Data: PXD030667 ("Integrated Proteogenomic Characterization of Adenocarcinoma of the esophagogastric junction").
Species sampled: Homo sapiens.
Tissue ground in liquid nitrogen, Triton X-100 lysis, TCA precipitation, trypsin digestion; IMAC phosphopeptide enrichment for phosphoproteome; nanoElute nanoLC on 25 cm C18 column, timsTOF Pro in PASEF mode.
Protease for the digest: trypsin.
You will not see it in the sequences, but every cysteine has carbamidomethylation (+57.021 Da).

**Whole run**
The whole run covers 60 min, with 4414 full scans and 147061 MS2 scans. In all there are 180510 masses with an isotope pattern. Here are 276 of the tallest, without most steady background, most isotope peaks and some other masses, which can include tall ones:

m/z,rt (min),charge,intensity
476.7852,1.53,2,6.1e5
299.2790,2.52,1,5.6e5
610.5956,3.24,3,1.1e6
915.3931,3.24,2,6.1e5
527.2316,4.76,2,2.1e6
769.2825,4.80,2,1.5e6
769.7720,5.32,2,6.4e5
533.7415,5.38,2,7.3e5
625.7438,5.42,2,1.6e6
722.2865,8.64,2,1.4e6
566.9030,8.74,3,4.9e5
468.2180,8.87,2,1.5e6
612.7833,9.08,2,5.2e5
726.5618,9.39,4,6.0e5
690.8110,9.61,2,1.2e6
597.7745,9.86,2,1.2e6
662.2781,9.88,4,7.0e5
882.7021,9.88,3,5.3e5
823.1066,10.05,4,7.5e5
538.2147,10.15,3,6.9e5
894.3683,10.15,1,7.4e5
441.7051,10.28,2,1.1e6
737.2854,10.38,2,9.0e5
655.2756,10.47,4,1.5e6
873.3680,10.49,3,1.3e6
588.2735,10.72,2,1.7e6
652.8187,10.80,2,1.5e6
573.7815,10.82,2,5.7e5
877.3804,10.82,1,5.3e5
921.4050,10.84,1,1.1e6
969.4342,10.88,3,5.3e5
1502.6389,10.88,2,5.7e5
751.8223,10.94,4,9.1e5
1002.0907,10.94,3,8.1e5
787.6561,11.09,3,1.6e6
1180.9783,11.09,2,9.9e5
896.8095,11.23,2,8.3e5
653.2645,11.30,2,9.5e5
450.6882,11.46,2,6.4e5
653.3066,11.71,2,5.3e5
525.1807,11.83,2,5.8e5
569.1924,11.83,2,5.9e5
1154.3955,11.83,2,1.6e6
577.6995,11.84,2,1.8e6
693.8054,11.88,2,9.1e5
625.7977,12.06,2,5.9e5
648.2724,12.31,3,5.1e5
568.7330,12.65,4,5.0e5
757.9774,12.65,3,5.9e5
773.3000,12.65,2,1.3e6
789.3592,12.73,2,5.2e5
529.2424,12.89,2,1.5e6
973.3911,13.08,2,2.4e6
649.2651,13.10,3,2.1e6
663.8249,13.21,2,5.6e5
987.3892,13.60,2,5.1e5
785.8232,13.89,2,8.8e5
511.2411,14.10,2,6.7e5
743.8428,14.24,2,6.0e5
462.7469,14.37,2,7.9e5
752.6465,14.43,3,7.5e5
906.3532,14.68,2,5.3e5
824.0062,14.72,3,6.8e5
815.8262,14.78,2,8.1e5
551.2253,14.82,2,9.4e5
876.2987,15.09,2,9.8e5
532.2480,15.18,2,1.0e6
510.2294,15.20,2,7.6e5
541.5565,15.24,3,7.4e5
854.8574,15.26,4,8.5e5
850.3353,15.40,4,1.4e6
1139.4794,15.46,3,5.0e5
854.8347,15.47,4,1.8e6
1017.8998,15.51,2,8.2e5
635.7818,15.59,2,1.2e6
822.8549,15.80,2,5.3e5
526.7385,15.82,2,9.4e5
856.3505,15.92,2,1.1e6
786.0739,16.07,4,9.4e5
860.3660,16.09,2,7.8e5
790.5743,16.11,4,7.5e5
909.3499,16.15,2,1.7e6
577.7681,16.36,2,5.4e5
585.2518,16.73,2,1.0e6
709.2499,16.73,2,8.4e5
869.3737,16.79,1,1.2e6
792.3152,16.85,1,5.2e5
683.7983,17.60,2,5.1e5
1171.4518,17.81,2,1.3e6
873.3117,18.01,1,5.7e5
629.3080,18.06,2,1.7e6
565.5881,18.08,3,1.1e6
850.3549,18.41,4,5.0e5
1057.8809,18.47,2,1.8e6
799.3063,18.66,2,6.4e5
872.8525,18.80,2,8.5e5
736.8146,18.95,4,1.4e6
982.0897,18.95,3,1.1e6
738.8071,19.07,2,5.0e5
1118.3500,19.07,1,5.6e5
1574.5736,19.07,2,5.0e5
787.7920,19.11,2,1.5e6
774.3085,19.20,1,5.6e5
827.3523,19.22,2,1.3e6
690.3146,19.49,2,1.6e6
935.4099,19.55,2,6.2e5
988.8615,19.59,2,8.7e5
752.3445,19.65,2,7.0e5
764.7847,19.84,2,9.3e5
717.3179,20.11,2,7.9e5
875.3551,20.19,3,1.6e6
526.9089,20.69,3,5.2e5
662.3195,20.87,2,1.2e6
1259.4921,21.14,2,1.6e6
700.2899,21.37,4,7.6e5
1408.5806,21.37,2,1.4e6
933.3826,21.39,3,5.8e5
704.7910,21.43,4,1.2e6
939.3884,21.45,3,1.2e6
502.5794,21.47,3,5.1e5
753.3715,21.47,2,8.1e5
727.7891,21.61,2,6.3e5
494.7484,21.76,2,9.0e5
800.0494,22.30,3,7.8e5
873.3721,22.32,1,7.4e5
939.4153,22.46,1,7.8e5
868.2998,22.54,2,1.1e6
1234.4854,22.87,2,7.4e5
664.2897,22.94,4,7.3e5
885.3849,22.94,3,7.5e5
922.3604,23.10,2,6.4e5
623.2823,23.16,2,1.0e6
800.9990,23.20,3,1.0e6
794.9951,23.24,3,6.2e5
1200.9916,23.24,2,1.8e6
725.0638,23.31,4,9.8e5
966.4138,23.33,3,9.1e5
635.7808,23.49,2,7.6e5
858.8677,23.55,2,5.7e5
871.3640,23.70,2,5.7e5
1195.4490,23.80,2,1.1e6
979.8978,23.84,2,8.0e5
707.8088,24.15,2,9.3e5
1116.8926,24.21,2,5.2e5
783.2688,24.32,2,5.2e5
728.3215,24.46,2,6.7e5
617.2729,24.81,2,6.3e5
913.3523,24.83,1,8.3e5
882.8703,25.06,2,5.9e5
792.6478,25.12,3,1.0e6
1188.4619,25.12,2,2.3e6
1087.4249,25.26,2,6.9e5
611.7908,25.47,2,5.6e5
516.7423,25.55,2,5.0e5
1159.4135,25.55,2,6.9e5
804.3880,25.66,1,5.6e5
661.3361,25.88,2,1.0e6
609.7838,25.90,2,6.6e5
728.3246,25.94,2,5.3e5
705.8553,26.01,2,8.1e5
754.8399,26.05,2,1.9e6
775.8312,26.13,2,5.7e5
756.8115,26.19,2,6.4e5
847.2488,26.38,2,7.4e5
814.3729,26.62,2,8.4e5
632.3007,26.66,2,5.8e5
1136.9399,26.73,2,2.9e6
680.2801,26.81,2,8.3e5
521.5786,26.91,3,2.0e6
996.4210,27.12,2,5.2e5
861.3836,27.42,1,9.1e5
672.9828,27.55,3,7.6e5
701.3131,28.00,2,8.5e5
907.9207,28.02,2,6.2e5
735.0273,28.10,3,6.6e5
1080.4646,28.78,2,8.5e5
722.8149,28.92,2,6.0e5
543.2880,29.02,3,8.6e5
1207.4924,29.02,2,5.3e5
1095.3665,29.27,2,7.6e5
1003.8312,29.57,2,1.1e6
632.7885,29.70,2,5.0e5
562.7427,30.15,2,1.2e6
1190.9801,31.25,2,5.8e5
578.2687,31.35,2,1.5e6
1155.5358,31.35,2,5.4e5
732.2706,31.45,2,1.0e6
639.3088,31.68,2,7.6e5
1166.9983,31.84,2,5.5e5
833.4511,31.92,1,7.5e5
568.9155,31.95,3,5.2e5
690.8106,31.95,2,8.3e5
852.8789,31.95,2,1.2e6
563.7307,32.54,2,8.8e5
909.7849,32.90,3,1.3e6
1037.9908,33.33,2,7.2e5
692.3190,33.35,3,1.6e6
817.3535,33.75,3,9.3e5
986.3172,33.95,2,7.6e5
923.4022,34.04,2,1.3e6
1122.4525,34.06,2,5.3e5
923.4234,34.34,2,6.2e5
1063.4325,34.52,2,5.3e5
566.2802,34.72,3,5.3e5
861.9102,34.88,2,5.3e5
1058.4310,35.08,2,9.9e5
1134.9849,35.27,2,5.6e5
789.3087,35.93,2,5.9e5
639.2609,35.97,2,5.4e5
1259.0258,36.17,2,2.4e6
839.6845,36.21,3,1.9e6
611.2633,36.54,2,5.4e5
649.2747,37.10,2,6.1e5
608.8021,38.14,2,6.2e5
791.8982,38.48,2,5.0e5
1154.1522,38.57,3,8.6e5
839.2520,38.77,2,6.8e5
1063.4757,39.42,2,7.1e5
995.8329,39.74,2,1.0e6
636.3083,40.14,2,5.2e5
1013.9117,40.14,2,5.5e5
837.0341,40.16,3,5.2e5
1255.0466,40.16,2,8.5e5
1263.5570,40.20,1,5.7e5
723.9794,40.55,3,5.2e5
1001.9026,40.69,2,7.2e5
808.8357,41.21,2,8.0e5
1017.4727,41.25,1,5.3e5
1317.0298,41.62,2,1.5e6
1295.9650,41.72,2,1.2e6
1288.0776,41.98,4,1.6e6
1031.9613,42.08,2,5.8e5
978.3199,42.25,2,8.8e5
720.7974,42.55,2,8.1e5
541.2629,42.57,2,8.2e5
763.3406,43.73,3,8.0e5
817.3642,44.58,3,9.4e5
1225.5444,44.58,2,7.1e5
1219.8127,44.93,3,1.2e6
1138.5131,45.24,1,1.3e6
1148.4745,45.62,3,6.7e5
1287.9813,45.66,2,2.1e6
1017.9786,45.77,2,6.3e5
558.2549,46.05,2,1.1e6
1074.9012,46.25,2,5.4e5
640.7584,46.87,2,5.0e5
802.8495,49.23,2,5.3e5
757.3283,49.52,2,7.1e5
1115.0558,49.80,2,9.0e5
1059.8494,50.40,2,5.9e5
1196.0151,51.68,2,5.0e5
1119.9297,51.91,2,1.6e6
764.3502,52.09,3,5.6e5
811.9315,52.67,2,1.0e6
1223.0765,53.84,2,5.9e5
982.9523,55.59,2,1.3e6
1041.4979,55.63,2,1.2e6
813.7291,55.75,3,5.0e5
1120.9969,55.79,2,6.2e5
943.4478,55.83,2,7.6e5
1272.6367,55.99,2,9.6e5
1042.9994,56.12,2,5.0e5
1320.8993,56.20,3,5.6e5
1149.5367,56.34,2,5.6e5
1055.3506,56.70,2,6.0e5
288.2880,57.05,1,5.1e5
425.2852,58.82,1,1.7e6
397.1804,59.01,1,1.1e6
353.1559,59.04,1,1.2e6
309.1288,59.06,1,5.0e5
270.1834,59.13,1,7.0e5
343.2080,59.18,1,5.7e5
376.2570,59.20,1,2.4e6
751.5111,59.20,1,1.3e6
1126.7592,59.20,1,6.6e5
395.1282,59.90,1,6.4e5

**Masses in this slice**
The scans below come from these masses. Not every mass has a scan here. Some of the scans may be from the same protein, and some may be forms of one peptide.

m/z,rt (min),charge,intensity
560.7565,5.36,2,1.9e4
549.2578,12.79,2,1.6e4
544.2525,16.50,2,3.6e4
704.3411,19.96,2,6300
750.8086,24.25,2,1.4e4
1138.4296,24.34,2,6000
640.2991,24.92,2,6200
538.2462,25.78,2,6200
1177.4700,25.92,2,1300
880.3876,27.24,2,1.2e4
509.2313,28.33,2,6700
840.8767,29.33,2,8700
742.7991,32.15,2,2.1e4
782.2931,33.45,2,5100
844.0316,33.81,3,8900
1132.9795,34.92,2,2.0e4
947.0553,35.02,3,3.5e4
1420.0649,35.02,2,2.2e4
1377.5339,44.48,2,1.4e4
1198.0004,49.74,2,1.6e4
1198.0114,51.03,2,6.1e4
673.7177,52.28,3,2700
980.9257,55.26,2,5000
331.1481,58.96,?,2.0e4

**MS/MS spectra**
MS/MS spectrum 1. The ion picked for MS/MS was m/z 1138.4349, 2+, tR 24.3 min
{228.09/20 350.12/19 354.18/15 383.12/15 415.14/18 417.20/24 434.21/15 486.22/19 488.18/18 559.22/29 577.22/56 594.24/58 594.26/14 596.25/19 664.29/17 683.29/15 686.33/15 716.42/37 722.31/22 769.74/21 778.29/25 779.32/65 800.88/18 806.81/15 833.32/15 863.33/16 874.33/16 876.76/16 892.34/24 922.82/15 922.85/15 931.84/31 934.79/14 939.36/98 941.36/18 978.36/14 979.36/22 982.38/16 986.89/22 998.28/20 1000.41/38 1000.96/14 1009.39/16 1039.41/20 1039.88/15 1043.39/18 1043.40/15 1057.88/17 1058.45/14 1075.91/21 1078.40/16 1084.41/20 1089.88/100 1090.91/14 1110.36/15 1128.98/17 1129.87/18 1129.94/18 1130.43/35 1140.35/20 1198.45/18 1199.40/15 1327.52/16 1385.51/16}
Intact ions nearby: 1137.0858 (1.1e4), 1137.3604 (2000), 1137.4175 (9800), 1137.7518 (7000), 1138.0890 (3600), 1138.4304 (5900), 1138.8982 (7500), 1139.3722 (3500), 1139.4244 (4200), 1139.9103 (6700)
Assigned peaks: y3+ (434.21) | y4+ (594.24) | y5+ (722.31) | y6+ (779.32) | y7+ (939.36) | y9+ (1198.45) | y10+ (1327.52) | y13++ (806.81) | y16++ (986.89) | b4+ (417.20) | b5+ (577.22) | b7+ (778.29) | b8+ (892.34) | b10+ (1078.40) | y16-NH3++ (978.36) | b5-H2O+ (559.22) | b8-H2O+ (874.33) | parent-NH3++ (1129.94)
What it could be:
1. SSEICSNNGECVCGQCVCR (prob. 0.99)
From: Integrin beta-1 (ITGB1, P05556)

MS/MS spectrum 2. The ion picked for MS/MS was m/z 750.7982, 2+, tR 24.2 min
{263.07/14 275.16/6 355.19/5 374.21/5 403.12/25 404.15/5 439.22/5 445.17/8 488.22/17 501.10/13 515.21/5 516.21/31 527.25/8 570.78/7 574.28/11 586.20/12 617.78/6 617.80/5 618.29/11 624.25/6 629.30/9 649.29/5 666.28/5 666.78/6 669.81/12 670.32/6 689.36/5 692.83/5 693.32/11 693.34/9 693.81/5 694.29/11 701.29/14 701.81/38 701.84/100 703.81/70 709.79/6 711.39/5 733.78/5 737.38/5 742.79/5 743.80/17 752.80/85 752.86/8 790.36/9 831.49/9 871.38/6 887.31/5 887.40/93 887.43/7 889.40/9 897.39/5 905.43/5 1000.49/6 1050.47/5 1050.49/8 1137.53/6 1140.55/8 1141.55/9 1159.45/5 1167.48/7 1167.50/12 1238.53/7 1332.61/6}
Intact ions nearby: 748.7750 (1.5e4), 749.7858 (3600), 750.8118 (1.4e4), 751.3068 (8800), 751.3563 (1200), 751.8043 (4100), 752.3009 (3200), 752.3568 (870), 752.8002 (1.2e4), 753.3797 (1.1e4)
Assigned peaks: y5+ (574.28) | y7+ (790.36) | y8+ (887.40) | y9+ (1000.49) | y10+ (1167.50) | y11+ (1238.53) | b2+ (263.07) | b4+ (501.10) | y3-H2O+ (355.19) | y11-H3PO4+ (1140.55) | y11-H3PO4++ (570.78) | b4-H3PO4+ (403.12) | b5-H3PO4+ (516.21) | b11-H3PO4+ (1159.45) | parent-H3PO4++ (701.81) | PSESN internal (515.21) | y11-H3PO4+ 13C (1141.55)
What it could be:
1. DM[Oxidation]AS[Phospho]LPSESNEPK (prob. 0.99)
From: SEC23-interacting protein (SEC23IP, Q9Y6Y8)

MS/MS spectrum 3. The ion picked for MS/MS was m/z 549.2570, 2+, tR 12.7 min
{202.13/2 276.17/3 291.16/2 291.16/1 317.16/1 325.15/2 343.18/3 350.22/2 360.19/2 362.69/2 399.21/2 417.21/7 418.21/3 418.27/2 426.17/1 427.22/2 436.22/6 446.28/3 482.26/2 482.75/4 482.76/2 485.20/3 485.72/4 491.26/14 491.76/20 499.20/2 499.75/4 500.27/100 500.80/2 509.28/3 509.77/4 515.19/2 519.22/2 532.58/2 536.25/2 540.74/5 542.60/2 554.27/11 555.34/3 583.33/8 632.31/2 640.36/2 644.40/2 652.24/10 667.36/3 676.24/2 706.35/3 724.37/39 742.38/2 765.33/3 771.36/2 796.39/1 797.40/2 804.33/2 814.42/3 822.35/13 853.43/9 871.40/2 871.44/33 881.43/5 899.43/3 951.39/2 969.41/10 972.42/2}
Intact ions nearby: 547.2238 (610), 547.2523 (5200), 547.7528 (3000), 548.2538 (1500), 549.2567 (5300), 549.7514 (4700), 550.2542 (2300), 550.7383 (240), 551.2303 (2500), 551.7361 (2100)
Assigned peaks: y3+ (291.16) | y5+ (515.19) | y6+ (652.24) | y7+ (765.33) | y8+ (822.35) | y9+ (969.41) | y9++ (485.20) | b2+ (276.17) | b4+ (446.28) | b5+ (583.33) | b6+ (640.36) | b9+ (951.39) | y4-H3PO4+ (360.19) | y5-H3PO4+ (417.21) | y6-H3PO4+ (554.27) | y7-H3PO4+ (667.36) | y8-H3PO4+ (724.37) | y8-H2O+ (804.33) | y8-H3PO4++ (362.69) | y9-H3PO4+ (871.44) | y9-H3PO4++ (436.22) | b9-H3PO4+ (853.43) | b9-H3PO4++ (427.22) | a5+ (555.34) | parent-H3PO4++ (500.27) | parent-NH3++ (540.74)
What it could be:
1. KFGLHGS[Phospho]SGK (prob. 0.90)
2. KFGLHGSS[Phospho]GK (prob. 0.05)
The doubt is over which residue is modified.
From: Isoform 2 of Exocyst complex component 1 (EXOC1, Q9NV70-2)

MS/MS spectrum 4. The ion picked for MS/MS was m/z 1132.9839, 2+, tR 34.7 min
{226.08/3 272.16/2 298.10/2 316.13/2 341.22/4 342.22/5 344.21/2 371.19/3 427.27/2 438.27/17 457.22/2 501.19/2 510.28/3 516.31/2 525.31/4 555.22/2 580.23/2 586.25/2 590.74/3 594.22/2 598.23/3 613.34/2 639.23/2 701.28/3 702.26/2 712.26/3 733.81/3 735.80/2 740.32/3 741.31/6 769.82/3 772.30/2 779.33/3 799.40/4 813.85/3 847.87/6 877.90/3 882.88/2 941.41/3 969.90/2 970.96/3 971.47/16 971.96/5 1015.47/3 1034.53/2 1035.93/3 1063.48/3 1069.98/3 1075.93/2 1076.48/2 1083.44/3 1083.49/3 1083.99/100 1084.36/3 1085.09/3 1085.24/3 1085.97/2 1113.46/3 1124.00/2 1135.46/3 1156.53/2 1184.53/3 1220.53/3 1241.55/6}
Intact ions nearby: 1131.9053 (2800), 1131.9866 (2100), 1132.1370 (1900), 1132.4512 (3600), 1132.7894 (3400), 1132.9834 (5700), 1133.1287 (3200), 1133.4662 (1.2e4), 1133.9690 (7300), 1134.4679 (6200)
Assigned peaks: y3+ (341.22) | y4+ (438.27) | y5+ (525.31) | y12+ (1156.53) | y19++ (970.96) | b10++ (590.74) | b6-H3PO4+ (740.32) | parent-H3PO4++ (1083.99)
What it could be:
1. [Acetyl]-S[Phospho]DEREVAEAATGEDASSPPPK (prob. 0.85)
2. other (prob. 0.15)
From: Synaptic vesicle membrane protein VAT-1 homolog (VAT1, Q99536)

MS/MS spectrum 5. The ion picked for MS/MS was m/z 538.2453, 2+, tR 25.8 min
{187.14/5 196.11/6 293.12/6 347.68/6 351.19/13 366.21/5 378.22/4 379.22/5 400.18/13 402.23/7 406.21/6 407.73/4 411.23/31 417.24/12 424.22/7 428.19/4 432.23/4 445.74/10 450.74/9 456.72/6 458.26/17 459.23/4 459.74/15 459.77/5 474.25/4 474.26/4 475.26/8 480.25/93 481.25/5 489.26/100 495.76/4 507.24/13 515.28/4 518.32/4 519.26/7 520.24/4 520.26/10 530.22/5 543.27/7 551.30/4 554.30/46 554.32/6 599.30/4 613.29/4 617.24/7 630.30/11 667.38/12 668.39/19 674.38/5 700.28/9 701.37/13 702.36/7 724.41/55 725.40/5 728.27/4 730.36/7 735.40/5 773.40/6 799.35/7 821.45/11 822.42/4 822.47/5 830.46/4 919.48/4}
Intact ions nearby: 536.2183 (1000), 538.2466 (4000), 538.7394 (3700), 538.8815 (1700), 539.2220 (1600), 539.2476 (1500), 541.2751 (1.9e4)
Assigned peaks: y3+ (417.24) | y4+ (554.30) | y5+ (667.38) | y6+ (724.41) | y7+ (821.45) | y7++ (411.23) | y7-H2O++ (402.23) | y8-H3PO4++ (445.74) | b5-H3PO4+ (424.22) | parent-H3PO4++ (489.26)
What it could be:
1. SS[Phospho]PGIHLER (prob. 0.90)
2. S[Phospho]SPGIHLER (prob. 0.05)
The doubt is over which residue is modified.
From: Mediator of DNA damage checkpoint protein 1 (MDC1, Q14676)

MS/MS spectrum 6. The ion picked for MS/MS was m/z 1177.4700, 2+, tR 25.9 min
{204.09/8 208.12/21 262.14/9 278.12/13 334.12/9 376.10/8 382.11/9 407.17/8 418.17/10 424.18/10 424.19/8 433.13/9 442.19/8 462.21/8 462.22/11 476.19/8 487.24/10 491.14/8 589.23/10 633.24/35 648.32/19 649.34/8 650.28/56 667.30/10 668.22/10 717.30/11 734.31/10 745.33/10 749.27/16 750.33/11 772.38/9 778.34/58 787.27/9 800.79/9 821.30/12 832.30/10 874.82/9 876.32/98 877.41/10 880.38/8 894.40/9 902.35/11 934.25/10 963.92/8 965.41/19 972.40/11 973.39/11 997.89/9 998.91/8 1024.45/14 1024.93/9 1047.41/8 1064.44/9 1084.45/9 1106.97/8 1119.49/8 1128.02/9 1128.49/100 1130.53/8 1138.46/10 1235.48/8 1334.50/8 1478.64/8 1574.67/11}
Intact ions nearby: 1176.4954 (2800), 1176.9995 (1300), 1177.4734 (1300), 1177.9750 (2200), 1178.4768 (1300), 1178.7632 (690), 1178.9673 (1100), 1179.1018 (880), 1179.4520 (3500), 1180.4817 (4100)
Assigned peaks: y2+ (262.14) | y4+ (462.22) | y6+ (648.32) | y9+ (965.41) | y14+ (1478.64) | b3+ (376.10) | b5+ (633.24) | b7+ (876.32) | b8+ (973.39) | y7-H2O+ (745.33) | y19-H3PO4++ (1024.45) | y19-H2O++ (1064.44) | b3-H3PO4+ (278.12) | b4-H3PO4+ (407.17) | b6-H3PO4+ (650.28) | b7-H3PO4+ (778.34) | parent-H3PO4++ (1128.49)
What it could be:
1. AHS[Phospho]EKDQPPFGDSDDSVEADK (prob. 0.99)
From: Mediator of DNA damage checkpoint protein 1 (MDC1, Q14676)

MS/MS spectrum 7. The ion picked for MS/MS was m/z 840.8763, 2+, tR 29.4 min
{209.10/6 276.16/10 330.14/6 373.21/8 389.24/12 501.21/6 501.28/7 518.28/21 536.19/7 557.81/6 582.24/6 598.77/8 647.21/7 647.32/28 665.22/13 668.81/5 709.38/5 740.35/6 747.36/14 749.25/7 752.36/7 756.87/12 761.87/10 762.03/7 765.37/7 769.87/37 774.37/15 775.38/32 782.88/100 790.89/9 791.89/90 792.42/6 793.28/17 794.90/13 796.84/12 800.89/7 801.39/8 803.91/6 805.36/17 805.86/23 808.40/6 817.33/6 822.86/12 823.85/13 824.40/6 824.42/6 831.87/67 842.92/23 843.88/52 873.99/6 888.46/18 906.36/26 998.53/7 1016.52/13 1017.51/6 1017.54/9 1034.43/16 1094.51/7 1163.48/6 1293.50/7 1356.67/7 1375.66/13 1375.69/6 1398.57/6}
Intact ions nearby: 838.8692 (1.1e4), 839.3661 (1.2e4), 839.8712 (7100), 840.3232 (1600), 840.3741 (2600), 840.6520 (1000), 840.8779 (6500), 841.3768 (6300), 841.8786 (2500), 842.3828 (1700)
Assigned peaks: y2+ (276.16) | y3+ (389.24) | y4+ (518.28) | y5+ (647.32) | y6+ (775.38) | y7+ (888.46) | y8+ (1016.52) | y13++ (805.36) | b2+ (209.10) | b6+ (665.22) | b7+ (793.28) | b8+ (906.36) | b9+ (1034.43) | b10+ (1163.48) | b10++ (582.24) | y8-H2O+ (998.53) | y13-NH3++ (796.84) | b6-H2O+ (647.21) | b8-H3PO4+ (808.40) | parent-H3PO4++ (791.89) | parent-H2O++ (831.87) | y13++ 13C (805.86)
What it could be:
1. AHTS[Phospho]STQLQEELEK (prob. 0.55)
2. AHT[Phospho]SSTQLQEELEK (prob. 0.30)
3. AHTSS[Phospho]TQLQEELEK (prob. 0.10)
The doubt is over which residue is modified.
From: SEC23-interacting protein (SEC23IP, Q9Y6Y8)

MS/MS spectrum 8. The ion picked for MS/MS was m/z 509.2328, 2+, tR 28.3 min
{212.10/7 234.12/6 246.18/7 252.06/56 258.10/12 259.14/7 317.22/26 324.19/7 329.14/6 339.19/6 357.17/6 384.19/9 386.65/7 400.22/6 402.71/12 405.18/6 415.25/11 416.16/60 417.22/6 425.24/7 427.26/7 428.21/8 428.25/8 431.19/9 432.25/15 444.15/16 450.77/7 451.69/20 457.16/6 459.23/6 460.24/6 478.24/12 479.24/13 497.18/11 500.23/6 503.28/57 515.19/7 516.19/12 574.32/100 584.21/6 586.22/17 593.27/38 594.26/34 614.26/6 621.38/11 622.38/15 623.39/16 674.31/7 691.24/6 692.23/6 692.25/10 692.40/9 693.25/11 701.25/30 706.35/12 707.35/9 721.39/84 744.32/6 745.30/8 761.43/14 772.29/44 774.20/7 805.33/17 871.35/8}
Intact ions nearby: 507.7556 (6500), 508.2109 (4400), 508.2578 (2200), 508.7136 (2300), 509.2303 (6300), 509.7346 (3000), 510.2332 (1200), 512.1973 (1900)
Assigned peaks: -
What it could be: none found

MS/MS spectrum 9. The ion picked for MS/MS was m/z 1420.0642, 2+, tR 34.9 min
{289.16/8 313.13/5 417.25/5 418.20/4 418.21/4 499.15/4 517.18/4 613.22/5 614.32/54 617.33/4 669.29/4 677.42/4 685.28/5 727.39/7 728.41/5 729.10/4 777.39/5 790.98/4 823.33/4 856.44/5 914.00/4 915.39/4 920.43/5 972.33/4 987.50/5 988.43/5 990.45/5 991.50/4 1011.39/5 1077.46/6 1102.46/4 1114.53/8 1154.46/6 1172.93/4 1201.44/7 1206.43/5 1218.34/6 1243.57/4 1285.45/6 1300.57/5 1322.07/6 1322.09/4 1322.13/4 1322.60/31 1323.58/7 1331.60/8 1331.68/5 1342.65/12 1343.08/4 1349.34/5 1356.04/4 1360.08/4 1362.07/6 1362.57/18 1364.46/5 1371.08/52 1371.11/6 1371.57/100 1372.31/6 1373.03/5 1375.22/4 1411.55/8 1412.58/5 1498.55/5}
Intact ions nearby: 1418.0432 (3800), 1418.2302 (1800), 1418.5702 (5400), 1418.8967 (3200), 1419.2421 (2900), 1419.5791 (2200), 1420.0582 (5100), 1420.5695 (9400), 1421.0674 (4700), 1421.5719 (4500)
Assigned peaks: y2+ (289.16) | y3+ (418.20) | y5+ (614.32) | y7+ (856.44) | y9+ (1114.53) | y10+ (1243.57) | y11+ (1342.65) | b10+ (1201.44) | b9-H3PO4+ (988.43) | b11-H2O+ (1364.46) | b13-H3PO4+ (1498.55) | parent-H3PO4++ (1371.08) | parent-NH3++ (1411.55) | EEEE internal (517.18) | parent-H3PO4++ 13C (1371.57)
What it could be:
1. S[Phospho]QTTTERDSDT[Phospho]DVEEEELPVENR (prob. 0.65)
2. SQTTTERDS[Phospho]DT[Phospho]DVEEEELPVENR (prob. 0.05)
3. other (prob. 0.30)
The doubt is over which residue is modified.
From: Mediator of DNA damage checkpoint protein 1 (MDC1, Q14676), if the peptide is right

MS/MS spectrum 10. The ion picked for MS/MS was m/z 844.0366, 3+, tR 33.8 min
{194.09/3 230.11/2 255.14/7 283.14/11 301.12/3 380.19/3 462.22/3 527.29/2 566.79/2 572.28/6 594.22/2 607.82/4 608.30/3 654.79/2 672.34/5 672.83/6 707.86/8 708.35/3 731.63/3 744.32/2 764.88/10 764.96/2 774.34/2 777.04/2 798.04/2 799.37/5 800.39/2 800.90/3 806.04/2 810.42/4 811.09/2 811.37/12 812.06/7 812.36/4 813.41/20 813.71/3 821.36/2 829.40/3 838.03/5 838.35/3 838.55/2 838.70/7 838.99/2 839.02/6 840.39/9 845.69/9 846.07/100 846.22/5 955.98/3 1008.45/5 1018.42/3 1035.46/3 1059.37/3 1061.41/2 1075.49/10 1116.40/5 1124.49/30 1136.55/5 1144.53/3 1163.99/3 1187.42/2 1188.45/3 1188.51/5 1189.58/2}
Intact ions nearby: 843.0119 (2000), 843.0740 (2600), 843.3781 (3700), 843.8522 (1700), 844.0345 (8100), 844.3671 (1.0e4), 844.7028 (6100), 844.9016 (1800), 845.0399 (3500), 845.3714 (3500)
Assigned peaks: y4+ (462.22) | y9+ (1059.37) | y10+ (1116.40) | y11+ (1187.42) | y11++ (594.22) | y21++ (1124.49) | y23++ (1188.51) | b4+ (283.14) | b5+ (380.19) | b13++ (608.30) | b14++ (672.34) | b15++ (707.86) | b23++ (1163.99) | y10-H3PO4+ (1018.42) | y21-H3PO4++ (1075.49) | b3-H2O+ (194.09) | a4+ (255.14) | parent-H3PO4+++ (811.37) | parent-H2O+++ (838.03) | parent-NH3+++ (838.35)
What it could be:
1. GPGAPGLAHLQESQAGS[Phospho]DTDVEEGK (prob. 0.50)
2. GPGAPGLAHLQESQAGSDT[Phospho]DVEEGK (prob. 0.40)
The doubt is over which residue is modified.
From: Mediator of DNA damage checkpoint protein 1 (MDC1, Q14676)

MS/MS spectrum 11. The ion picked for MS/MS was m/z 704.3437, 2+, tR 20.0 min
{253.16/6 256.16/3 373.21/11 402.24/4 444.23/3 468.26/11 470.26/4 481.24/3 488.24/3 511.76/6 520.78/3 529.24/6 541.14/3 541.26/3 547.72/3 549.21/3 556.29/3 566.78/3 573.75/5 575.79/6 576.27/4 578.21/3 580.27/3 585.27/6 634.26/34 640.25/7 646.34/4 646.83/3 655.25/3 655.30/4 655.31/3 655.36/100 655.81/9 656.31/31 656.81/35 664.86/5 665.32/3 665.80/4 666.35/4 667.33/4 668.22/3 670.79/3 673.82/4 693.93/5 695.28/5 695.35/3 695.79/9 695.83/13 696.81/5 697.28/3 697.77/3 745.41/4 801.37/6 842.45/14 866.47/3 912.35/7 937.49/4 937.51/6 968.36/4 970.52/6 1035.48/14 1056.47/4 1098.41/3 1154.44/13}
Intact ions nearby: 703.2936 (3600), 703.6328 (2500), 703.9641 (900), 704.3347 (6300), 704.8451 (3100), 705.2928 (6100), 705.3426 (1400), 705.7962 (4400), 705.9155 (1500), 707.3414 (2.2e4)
Assigned peaks: y3+ (373.21) | y7+ (745.41) | y8+ (842.45) | y9+ (970.52) | b10+ (1035.48) | b11++ (566.78) | b3-H2O+ (253.16) | b5-H3PO4+ (468.26) | b5-NH3+ (549.21) | b7-H3PO4+ (666.35) | b9-H3PO4+ (866.47) | b10-H3PO4+ (937.51) | parent-H3PO4++ (655.36) | parent-H2O++ (695.35) | parent-NH3++ (695.83) | PTSLA internal (470.26)
What it could be:
1. KAAS[Phospho]QPTSLAPEK (prob. 0.99)
From: Membrane-bound acylglycerophosphatidylinositol O-acyltransferase MBOAT7 (MBOAT7, Q96N66)

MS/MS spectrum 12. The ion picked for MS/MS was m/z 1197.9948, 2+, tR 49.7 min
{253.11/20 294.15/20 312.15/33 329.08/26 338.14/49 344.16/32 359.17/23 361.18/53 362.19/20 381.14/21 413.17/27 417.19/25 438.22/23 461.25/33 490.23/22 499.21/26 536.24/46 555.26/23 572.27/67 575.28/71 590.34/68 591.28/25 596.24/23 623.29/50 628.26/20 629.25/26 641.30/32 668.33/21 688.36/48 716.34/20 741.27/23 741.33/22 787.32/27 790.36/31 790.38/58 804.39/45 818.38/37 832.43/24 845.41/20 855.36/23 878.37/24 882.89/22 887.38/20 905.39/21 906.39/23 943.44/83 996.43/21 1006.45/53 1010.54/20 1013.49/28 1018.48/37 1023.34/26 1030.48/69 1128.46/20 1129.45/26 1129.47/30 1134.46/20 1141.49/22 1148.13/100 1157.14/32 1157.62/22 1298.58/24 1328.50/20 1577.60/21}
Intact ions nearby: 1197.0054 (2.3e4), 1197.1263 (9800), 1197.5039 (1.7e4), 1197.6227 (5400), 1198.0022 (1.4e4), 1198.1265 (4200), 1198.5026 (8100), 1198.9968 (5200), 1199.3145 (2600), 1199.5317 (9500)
Assigned peaks: y3+ (361.18) | y5+ (575.28) | y6+ (688.36) | y10+ (1128.46) | y14+ (1577.60) | b8+ (818.38) | b10+ (1006.45) | y3-NH3+ (344.16) | y9-H3PO4+ (943.44) | y10-H3PO4+ (1030.48) | y11-H2O++ (629.25) | b6-H2O+ (572.27)
What it could be:
1. SQSSSLLDMGNM[Oxidation]SAS[Phospho]DLDVADR (prob. 0.80)
2. SQSSSLLDM[Oxidation]GNMS[Phospho]ASDLDVADR (prob. 0.05)
The doubt is over which residue is modified.
From: Isoform 2 of Exocyst complex component 1 (EXOC1, Q9NV70-2) (or a close relative)

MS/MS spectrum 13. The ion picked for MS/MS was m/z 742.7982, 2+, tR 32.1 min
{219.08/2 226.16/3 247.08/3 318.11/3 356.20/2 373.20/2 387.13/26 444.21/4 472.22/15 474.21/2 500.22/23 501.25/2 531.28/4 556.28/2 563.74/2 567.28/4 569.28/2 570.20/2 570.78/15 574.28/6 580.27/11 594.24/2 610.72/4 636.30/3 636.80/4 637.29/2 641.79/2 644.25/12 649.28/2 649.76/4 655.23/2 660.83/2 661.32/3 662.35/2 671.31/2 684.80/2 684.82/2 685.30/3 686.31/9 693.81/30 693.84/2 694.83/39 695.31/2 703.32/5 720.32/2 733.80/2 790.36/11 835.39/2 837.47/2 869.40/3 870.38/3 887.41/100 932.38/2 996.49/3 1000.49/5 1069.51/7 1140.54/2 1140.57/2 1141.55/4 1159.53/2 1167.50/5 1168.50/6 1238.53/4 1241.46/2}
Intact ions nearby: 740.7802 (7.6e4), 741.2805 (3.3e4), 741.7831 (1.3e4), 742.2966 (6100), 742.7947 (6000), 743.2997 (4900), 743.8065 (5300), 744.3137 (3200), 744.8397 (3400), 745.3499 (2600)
Compared with scan 2, this peptide measures about 16.00 Da lighter. Shared peaks include scan 2's y5+, y7+, y8+, y9+, y10+ and y11+.
Assigned peaks: y3+ (373.20) | y5+ (574.28) | y6+ (703.32) | y7+ (790.36) | y8+ (887.41) | y8++ (444.21) | y9+ (1000.49) | y10+ (1167.50) | y11+ (1238.53) | y12++ (685.30) | b2+ (247.08) | b3+ (318.11) | b11+ (1241.46) | y5-H2O+ (556.28) | y6-NH3+ (686.31) | y8-H2O+ (869.40) | y8-NH3+ (870.38) | y10-H3PO4+ (1069.51) | y11-H3PO4+ (1140.57) | y11-H3PO4++ (570.78) | y12-H3PO4++ (636.30) | b4-H3PO4+ (387.13) | b5-H3PO4+ (500.22) | a2+ (219.08) | parent-H3PO4++ (693.81) | parent-H2O++ (733.80) | PSESNE internal (644.25) | y12-H3PO4++ 13C (636.80) | y10+ 13C (1168.50)
What it could be:
1. DMAS[Phospho]LPSESNEPK (prob. 0.99)
From: SEC23-interacting protein (SEC23IP, Q9Y6Y8)

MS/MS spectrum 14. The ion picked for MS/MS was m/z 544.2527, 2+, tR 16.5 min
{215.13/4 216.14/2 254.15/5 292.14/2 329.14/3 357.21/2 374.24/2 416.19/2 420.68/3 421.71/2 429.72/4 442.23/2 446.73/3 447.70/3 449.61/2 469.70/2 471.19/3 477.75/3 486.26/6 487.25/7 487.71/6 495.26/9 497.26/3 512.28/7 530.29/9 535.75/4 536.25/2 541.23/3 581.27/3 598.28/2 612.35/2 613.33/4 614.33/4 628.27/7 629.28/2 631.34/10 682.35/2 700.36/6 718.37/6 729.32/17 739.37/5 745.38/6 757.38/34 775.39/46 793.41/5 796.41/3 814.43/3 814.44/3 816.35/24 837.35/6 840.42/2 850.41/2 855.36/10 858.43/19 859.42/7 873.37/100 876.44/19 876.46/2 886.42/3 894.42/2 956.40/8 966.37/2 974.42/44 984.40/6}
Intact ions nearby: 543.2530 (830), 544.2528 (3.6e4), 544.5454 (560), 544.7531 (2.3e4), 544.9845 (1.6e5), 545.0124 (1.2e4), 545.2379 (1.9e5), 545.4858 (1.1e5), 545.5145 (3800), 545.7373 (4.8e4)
Assigned peaks: y3+ (374.24) | y4+ (541.23) | y5+ (628.27) | y6+ (729.32) | y7+ (816.35) | y8+ (873.37) | y9+ (974.42) | y9++ (487.71) | y3-NH3+ (357.21) | y5-H3PO4+ (530.29) | y6-H3PO4+ (631.34) | y7-H3PO4+ (718.37) | y8-H3PO4+ (775.39) | y8-H2O+ (855.36) | y9-H3PO4+ (876.44) | y9-H2O+ (956.40) | b5-H2O+ (442.23)
What it could be:
1. LTGSTSS[Phospho]LNK (prob. 0.85)
2. LTGSTS[Phospho]SLNK (prob. 0.10)
The doubt is over which residue is modified.
From: Isoform 2 of Exocyst complex component 1 (EXOC1, Q9NV70-2) (or a close relative)

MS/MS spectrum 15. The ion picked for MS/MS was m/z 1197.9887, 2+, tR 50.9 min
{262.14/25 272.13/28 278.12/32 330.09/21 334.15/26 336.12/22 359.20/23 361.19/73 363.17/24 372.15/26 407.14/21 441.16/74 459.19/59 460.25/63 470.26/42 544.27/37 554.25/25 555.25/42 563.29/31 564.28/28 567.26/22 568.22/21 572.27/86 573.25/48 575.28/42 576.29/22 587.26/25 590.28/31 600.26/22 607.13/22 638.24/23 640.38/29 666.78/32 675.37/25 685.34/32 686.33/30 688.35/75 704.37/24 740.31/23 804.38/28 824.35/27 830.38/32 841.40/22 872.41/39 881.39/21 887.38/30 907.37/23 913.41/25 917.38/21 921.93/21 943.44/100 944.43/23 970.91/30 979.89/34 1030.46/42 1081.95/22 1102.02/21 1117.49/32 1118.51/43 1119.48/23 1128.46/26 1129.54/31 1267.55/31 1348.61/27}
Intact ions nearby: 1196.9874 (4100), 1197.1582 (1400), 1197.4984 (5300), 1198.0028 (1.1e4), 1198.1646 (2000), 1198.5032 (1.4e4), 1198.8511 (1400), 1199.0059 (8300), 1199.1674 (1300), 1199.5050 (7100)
Assigned peaks: y3+ (361.19) | y4+ (460.25) | y5+ (575.28) | y6+ (688.35) | y10+ (1128.46) | b6+ (590.28) | b12+ (1267.55) | y2-H2O+ (272.13) | y8-H3PO4+ (872.41) | y9-H3PO4+ (943.44) | y14-H3PO4++ (740.31) | y20-NH3++ (1081.95) | b4-H2O+ (372.15) | b5-H2O+ (459.19) | b6-H2O+ (572.27) | b6-NH3+ (573.25) | b7-H2O+ (685.34) | b7-NH3+ (686.33) | b11-NH3+ (1119.48)
What it could be:
1. SQSSSLLDM[Oxidation]GNMSAS[Phospho]DLDVADR (prob. 0.80)
2. SQSSSLLDMGNM[Oxidation]SAS[Phospho]DLDVADR (prob. 0.05)
The doubt is over which residue is modified.
From: Isoform 2 of Exocyst complex component 1 (EXOC1, Q9NV70-2) (or a close relative)

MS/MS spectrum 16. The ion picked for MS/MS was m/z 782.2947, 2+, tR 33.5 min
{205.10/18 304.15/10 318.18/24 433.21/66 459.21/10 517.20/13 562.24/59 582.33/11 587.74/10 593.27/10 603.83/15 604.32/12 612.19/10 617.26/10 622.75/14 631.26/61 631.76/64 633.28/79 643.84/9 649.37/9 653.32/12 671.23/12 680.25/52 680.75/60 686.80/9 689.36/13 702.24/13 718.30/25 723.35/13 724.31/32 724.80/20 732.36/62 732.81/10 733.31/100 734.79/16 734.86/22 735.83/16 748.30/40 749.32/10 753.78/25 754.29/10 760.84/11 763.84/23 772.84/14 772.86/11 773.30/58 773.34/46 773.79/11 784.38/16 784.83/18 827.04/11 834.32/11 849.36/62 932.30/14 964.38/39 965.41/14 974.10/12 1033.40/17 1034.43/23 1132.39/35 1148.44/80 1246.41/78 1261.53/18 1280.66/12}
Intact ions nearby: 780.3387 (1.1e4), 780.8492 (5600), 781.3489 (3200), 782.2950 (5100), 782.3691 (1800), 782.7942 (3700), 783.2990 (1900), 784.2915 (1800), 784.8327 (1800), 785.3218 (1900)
Assigned peaks: y2+ (304.15) | y4+ (562.24) | y5+ (633.28) | y6+ (748.30) | y7+ (849.36) | y8+ (964.38) | y10+ (1246.41) | y11++ (680.25) | y12++ (753.78) | b2+ (205.10) | b3+ (318.18) | b4+ (433.21) | y9-H3PO4++ (517.20) | y10-H3PO4+ (1148.44) | y11-H3PO4+ (1261.53) | y11-H3PO4++ (631.26) | b6-H3PO4+ (617.26) | b7-H3PO4+ (718.30) | b10-H3PO4+ (1033.40) | parent-H3PO4++ (733.31) | parent-H2O++ (773.30) | parent-NH3++ (773.79) | y11-H3PO4++ 13C (631.76) | y11++ 13C (680.75)
What it could be:
1. GFIDS[Phospho]DTDAEEER (prob. 0.99)
From: Mediator of DNA damage checkpoint protein 1 (MDC1, Q14676)

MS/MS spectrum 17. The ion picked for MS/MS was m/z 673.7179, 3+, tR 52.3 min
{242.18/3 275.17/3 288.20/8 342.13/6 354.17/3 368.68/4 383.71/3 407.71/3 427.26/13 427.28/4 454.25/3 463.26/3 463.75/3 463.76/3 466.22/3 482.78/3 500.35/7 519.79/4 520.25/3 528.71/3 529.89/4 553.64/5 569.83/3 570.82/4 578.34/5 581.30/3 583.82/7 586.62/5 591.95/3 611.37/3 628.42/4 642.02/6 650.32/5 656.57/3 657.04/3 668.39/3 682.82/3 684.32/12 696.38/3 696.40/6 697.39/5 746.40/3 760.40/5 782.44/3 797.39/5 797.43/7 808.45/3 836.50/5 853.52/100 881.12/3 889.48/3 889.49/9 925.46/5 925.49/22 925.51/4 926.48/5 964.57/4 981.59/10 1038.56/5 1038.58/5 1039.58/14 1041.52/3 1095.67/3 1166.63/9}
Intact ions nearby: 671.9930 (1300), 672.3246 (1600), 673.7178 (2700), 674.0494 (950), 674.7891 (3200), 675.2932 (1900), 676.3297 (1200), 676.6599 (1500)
Assigned peaks: y2+ (288.20) | y4+ (500.35) | y5+ (628.42) | y7+ (853.52) | y7++ (427.26) | y8+ (981.59) | y15++ (889.49) | b2+ (242.18) | b6+ (696.40) | b7+ (797.43) | b8+ (925.49) | b8++ (463.26) | b9+ (1038.58) | b9++ (519.79) | b10+ (1166.63) | b10++ (583.82) | b12++ (696.38) | b13++ (760.40) | y7-NH3+ (836.50) | y8-NH3+ (964.57) | y8-NH3++ (482.78) | b8-H2O++ (454.25) | b14-NH3++ (808.45) | PEDITQ internal (684.32) | b8++ 13C (463.76)
What it could be:
1. LKPEDITQIQPQQLVLR (prob. 0.99)
From: Integrin beta-1 (ITGB1, P05556)

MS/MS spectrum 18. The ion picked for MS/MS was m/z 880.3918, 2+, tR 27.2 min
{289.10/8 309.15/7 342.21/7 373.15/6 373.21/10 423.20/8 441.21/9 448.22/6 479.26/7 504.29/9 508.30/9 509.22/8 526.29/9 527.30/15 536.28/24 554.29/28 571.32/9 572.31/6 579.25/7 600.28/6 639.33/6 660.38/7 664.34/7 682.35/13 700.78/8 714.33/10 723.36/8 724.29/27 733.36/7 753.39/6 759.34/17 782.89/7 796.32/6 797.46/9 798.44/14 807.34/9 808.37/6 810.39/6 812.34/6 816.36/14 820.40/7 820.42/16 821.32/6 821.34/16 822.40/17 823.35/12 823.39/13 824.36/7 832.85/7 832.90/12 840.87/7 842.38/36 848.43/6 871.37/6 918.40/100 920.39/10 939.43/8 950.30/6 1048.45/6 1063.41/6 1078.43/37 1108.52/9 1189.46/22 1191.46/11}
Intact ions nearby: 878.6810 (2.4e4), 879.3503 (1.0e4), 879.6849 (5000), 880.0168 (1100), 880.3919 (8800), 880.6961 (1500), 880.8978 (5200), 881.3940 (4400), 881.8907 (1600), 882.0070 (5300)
Assigned peaks: y3+ (373.21) | y6+ (724.29) | y7+ (821.34) | y8+ (918.40) | y9+ (1078.43) | y13++ (759.34) | y15++ (816.36) | b6+ (441.21) | b7+ (554.29) | b8+ (682.35) | b9+ (842.38) | b10+ (939.43) | y7-H3PO4+ (723.36) | y8-H3PO4+ (820.42) | y10-H3PO4+ (1108.52) | y10-NH3+ (1189.46) | b6-H2O+ (423.20) | b7-H2O+ (536.28) | b8-H2O+ (664.34) | b9-H2O+ (824.36) | parent-H2O++ (871.37) | QC internal (289.10) | PTLQC internal (600.28)
What it could be:
1. AGGGPTLQCPPPSS[Phospho]PEK (prob. 0.85)
2. AGGGPTLQCPPPS[Phospho]SPEK (prob. 0.15)
The doubt is over which residue is modified.
From: Membrane-bound acylglycerophosphatidylinositol O-acyltransferase MBOAT7 (MBOAT7, Q96N66)

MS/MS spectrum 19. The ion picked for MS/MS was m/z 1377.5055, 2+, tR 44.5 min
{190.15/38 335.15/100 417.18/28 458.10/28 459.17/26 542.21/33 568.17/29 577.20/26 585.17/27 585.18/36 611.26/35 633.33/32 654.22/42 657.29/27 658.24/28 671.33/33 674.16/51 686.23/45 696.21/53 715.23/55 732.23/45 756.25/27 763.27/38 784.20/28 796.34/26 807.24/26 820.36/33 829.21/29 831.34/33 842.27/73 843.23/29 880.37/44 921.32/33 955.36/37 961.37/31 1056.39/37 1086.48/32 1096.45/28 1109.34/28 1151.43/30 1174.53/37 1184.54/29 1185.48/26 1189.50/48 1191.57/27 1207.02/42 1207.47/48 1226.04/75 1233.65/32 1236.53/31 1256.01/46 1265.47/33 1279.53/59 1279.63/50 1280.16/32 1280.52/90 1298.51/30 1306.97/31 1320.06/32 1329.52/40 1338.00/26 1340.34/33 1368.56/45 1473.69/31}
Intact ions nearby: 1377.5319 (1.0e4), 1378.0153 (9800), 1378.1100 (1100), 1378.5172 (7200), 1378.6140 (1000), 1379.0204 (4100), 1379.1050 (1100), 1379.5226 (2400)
Assigned peaks: y2+ (335.15) | y6+ (820.36) | y8+ (1096.45) | y9-H2O+ (1207.47) | b7-H3PO4+ (732.23)
What it could be:
1. S[Phospho]SSDDEEQLTELDEEM[Oxidation]ENEICR (prob. 0.50)
2. SSSDDEEQLT[Phospho]ELDEEM[Oxidation]ENEICR (prob. 0.05)
3. other (prob. 0.45)
The doubt is over which residue is modified.
From: Protein SAAL1 (SAAL1, Q96ER3), if the peptide is right

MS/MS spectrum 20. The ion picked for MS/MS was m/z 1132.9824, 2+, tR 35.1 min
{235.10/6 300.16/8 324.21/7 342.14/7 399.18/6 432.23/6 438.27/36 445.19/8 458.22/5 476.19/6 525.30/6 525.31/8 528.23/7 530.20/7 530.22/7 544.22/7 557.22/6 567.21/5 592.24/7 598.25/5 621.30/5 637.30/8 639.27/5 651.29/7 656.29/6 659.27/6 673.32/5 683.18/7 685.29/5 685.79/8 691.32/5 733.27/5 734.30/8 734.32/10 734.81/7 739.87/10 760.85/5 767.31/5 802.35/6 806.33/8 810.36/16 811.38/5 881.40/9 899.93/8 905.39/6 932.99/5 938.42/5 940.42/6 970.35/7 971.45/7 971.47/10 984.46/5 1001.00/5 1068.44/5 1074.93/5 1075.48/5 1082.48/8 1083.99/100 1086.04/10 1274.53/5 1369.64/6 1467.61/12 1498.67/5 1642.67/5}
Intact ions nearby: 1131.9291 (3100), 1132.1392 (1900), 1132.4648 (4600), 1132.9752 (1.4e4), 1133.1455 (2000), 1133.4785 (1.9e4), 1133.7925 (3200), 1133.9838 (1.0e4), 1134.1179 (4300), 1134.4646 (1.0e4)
Assigned peaks: y4+ (438.27) | y5+ (525.30) | y10+ (984.46) | b13++ (734.30) | b8-H3PO4+ (940.42) | b10-H3PO4+ (1082.48) | b13-H3PO4++ (685.29) | b16-H3PO4+ (1642.67) | parent-H3PO4++ (1083.99) | EVA internal (300.16) | DERE internal (530.22) | b13-H3PO4++ 13C (685.79)
What it could be:
1. [Acetyl]-S[Phospho]DEREVAEAATGEDASSPPPK (prob. 0.55)
2. [Acetyl]-SDEREVAEAAT[Phospho]GEDASSPPPK (prob. 0.30)
3. other (prob. 0.15)
The doubt is over which residue is modified.
From: Synaptic vesicle membrane protein VAT-1 homolog (VAT1, Q99536)

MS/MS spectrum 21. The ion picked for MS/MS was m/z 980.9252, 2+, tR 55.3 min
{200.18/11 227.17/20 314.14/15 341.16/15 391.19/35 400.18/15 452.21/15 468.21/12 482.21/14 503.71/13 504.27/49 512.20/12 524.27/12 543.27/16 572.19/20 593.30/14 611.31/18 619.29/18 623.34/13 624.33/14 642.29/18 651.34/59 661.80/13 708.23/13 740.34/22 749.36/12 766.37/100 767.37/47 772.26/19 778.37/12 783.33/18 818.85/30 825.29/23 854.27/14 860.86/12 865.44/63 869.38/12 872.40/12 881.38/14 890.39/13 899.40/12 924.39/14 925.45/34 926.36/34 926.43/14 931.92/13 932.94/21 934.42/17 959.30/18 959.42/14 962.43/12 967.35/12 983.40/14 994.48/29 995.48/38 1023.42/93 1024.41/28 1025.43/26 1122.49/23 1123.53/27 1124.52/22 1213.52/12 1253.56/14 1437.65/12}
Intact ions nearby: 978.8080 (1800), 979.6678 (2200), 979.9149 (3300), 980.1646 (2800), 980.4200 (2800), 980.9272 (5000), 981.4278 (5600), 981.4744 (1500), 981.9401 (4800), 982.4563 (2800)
Assigned peaks: y3+ (391.19) | y4+ (504.27) | y5+ (651.34) | y6+ (766.37) | y7+ (865.44) | y8+ (994.48) | y9+ (1123.53) | y15++ (924.39) | b2+ (227.17) | b8+ (967.35) | y6-NH3+ (749.36) | y13-H3PO4++ (783.33) | y14-H3PO4++ (818.85) | b5-H2O+ (524.27) | b6-H3PO4+ (611.31) | b7-H3PO4+ (740.34) | b8-H3PO4+ (869.38) | parent-H3PO4++ (931.92)
What it could be:
1. LLAEDS[Phospho]EEEVDFLSER (prob. 0.99)
From: Mediator of DNA damage checkpoint protein 1 (MDC1, Q14676)

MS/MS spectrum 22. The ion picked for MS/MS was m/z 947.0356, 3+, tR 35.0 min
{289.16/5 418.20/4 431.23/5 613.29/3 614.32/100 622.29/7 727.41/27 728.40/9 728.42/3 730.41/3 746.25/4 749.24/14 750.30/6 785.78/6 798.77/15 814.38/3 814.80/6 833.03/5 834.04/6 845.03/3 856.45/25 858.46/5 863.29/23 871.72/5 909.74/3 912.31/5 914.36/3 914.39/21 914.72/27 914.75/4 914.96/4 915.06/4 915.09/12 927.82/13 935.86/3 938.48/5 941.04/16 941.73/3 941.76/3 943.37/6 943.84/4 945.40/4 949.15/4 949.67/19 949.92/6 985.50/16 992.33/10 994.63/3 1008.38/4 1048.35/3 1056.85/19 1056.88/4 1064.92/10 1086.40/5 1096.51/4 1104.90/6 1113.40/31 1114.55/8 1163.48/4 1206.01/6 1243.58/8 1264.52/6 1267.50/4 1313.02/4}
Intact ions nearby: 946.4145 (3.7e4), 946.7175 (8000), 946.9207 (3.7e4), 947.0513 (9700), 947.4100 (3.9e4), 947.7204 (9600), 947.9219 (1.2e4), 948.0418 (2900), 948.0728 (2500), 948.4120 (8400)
Assigned peaks: y2+ (289.16) | y3+ (418.20) | y5+ (614.32) | y6+ (727.41) | y7+ (856.45) | y8+ (985.50) | y9+ (1114.55) | y10+ (1243.58) | y10++ (622.29) | b12++ (749.24) | b13++ (798.77) | b14++ (863.29) | b15++ (927.82) | b16++ (992.33) | b17++ (1056.85) | b18++ (1113.40) | y9-H2O+ (1096.51) | y10-H2O++ (613.29) | b17-NH3++ (1048.35) | b18-NH3++ (1104.90) | parent-H3PO4+++ (914.39) | parent-H2O+++ (941.04)
What it could be:
1. S[Phospho]QTTTERDS[Phospho]DTDVEEEELPVENR (prob. 0.25)
2. S[Phospho]QTTTERDSDT[Phospho]DVEEEELPVENR (prob. 0.20)
3. S[Phospho]QTTT[Phospho]ERDSDTDVEEEELPVENR (prob. 0.05)
4. S[Phospho]QTT[Phospho]TERDSDTDVEEEELPVENR (prob. 0.05)
5. other (prob. 0.45)
The doubt is over which residue is modified.
From: Mediator of DNA damage checkpoint protein 1 (MDC1, Q14676), if the peptide is right

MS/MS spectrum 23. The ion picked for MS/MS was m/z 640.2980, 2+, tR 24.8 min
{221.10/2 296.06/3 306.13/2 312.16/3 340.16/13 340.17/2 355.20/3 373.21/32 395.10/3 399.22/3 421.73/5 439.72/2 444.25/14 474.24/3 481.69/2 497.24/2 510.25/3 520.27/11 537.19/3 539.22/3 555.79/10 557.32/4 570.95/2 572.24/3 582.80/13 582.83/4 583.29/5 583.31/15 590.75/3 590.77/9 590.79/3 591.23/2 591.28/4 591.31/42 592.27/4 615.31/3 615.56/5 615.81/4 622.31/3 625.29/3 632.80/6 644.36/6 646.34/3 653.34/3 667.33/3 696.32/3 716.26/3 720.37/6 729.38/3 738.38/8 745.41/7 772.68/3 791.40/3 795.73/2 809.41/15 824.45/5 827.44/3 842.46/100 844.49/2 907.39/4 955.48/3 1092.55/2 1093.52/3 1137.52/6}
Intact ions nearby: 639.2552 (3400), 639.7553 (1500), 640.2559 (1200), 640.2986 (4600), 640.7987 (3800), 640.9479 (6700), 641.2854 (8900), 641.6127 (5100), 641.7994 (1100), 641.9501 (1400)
Compared with scan 11, this peptide measures about 128.09 Da lighter. Recurring here: that scan's y3+, y7+ and y8+. Shifted by that mass: that scan's b10+ to 907.39 (b9+ here).
Assigned peaks: y3+ (373.21) | y4+ (444.25) | y5+ (557.32) | y6+ (644.36) | y7+ (745.41) | y8+ (842.46) | y8++ (421.73) | y10+ (1137.52) | b9+ (907.39) | y3-H2O+ (355.20) | y8-H2O+ (824.45) | y10-H3PO4++ (520.27) | y11-H3PO4++ (555.79) | b4-H3PO4+ (340.16) | b7-H3PO4+ (625.29) | b8-H3PO4+ (738.38) | b9-H3PO4+ (809.41) | parent-H3PO4++ (591.31) | S[Phospho]Q internal (296.06) | PTSL internal (399.22)
What it could be:
1. AAS[Phospho]QPTSLAPEK (prob. 0.99)
From: Membrane-bound acylglycerophosphatidylinositol O-acyltransferase MBOAT7 (MBOAT7, Q96N66)

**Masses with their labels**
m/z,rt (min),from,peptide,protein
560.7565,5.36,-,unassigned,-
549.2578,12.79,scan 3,KFGLHGS[Phospho]SGK (site uncertain),EXOC1
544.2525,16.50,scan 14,LTGSTSS[Phospho]LNK (site uncertain),EXOC1 (or a close relative)
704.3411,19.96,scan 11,KAAS[Phospho]QPTSLAPEK,MBOAT7
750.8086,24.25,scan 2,DM[Oxidation]AS[Phospho]LPSESNEPK,SEC23IP
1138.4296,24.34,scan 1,SSEICSNNGECVCGQCVCR,ITGB1
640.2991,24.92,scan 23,AAS[Phospho]QPTSLAPEK,MBOAT7
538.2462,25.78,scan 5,SS[Phospho]PGIHLER (site uncertain),MDC1
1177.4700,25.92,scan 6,AHS[Phospho]EKDQPPFGDSDDSVEADK,MDC1
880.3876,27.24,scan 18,AGGGPTLQCPPPSS[Phospho]PEK (site uncertain),MBOAT7
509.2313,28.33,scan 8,unassigned,-
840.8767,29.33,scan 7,AHTS[Phospho]STQLQEELEK (site uncertain),SEC23IP
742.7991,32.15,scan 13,DMAS[Phospho]LPSESNEPK,SEC23IP
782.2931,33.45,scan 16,GFIDS[Phospho]DTDAEEER,MDC1
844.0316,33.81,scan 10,GPGAPGLAHLQESQAGS[Phospho]DTDVEEGK (site uncertain),MDC1
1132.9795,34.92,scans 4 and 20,[Acetyl]-S[Phospho]DEREVAEAATGEDASSPPPK,VAT1
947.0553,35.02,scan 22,S[Phospho]QTTTERDS[Phospho]DTDVEEEELPVENR (only a guess),"MDC1, if the peptide is right"
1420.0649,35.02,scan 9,S[Phospho]QTTTERDSDT[Phospho]DVEEEELPVENR (uncertain),"MDC1, if the peptide is right"
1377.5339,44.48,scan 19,S[Phospho]SSDDEEQLTELDEEM[Oxidation]ENEICR (uncertain),"SAAL1, if the peptide is right"
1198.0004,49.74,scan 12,SQSSSLLDMGNM[Oxidation]SAS[Phospho]DLDVADR (site uncertain),EXOC1 (or a close relative)
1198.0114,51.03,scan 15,SQSSSLLDM[Oxidation]GNMSAS[Phospho]DLDVADR (site uncertain),EXOC1 (or a close relative)
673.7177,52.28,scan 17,LKPEDITQIQPQQLVLR,ITGB1
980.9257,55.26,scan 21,LLAEDS[Phospho]EEEVDFLSER,MDC1
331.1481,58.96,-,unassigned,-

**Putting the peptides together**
- Scans 1 and 17: 2 peptides of Integrin beta-1 (ITGB1, P05556). These scans cover residues 106-122 and 521-539 of its 798 residues.
- Scans 2, 7 and 13: 2 peptides of SEC23-interacting protein (SEC23IP, Q9Y6Y8). These scans cover residues 734-746 and 891-904 of its 1000 residues.
- Scans 3, 12, 14 and 15: 3 peptides of Isoform 2 of Exocyst complex component 1 (EXOC1, Q9NV70-2). These scans cover residues 442-461 and 472-493 of its 879 residues. 2 of the peptides could also come from a close relative.
- Scans 5, 6, 10, 16 and 21: 5 peptides of Mediator of DNA damage checkpoint protein 1 (MDC1, Q14676). These scans cover residues 163-178, 325-337, 360-384 and 483-512 of its 2089 residues. Scans 9 and 22 may belong here too.
- Scans 11, 18 and 23: 3 peptides of Membrane-bound acylglycerophosphatidylinositol O-acyltransferase MBOAT7 (MBOAT7, Q96N66). These scans cover residues 272-288 and 456-468 of its 472 residues.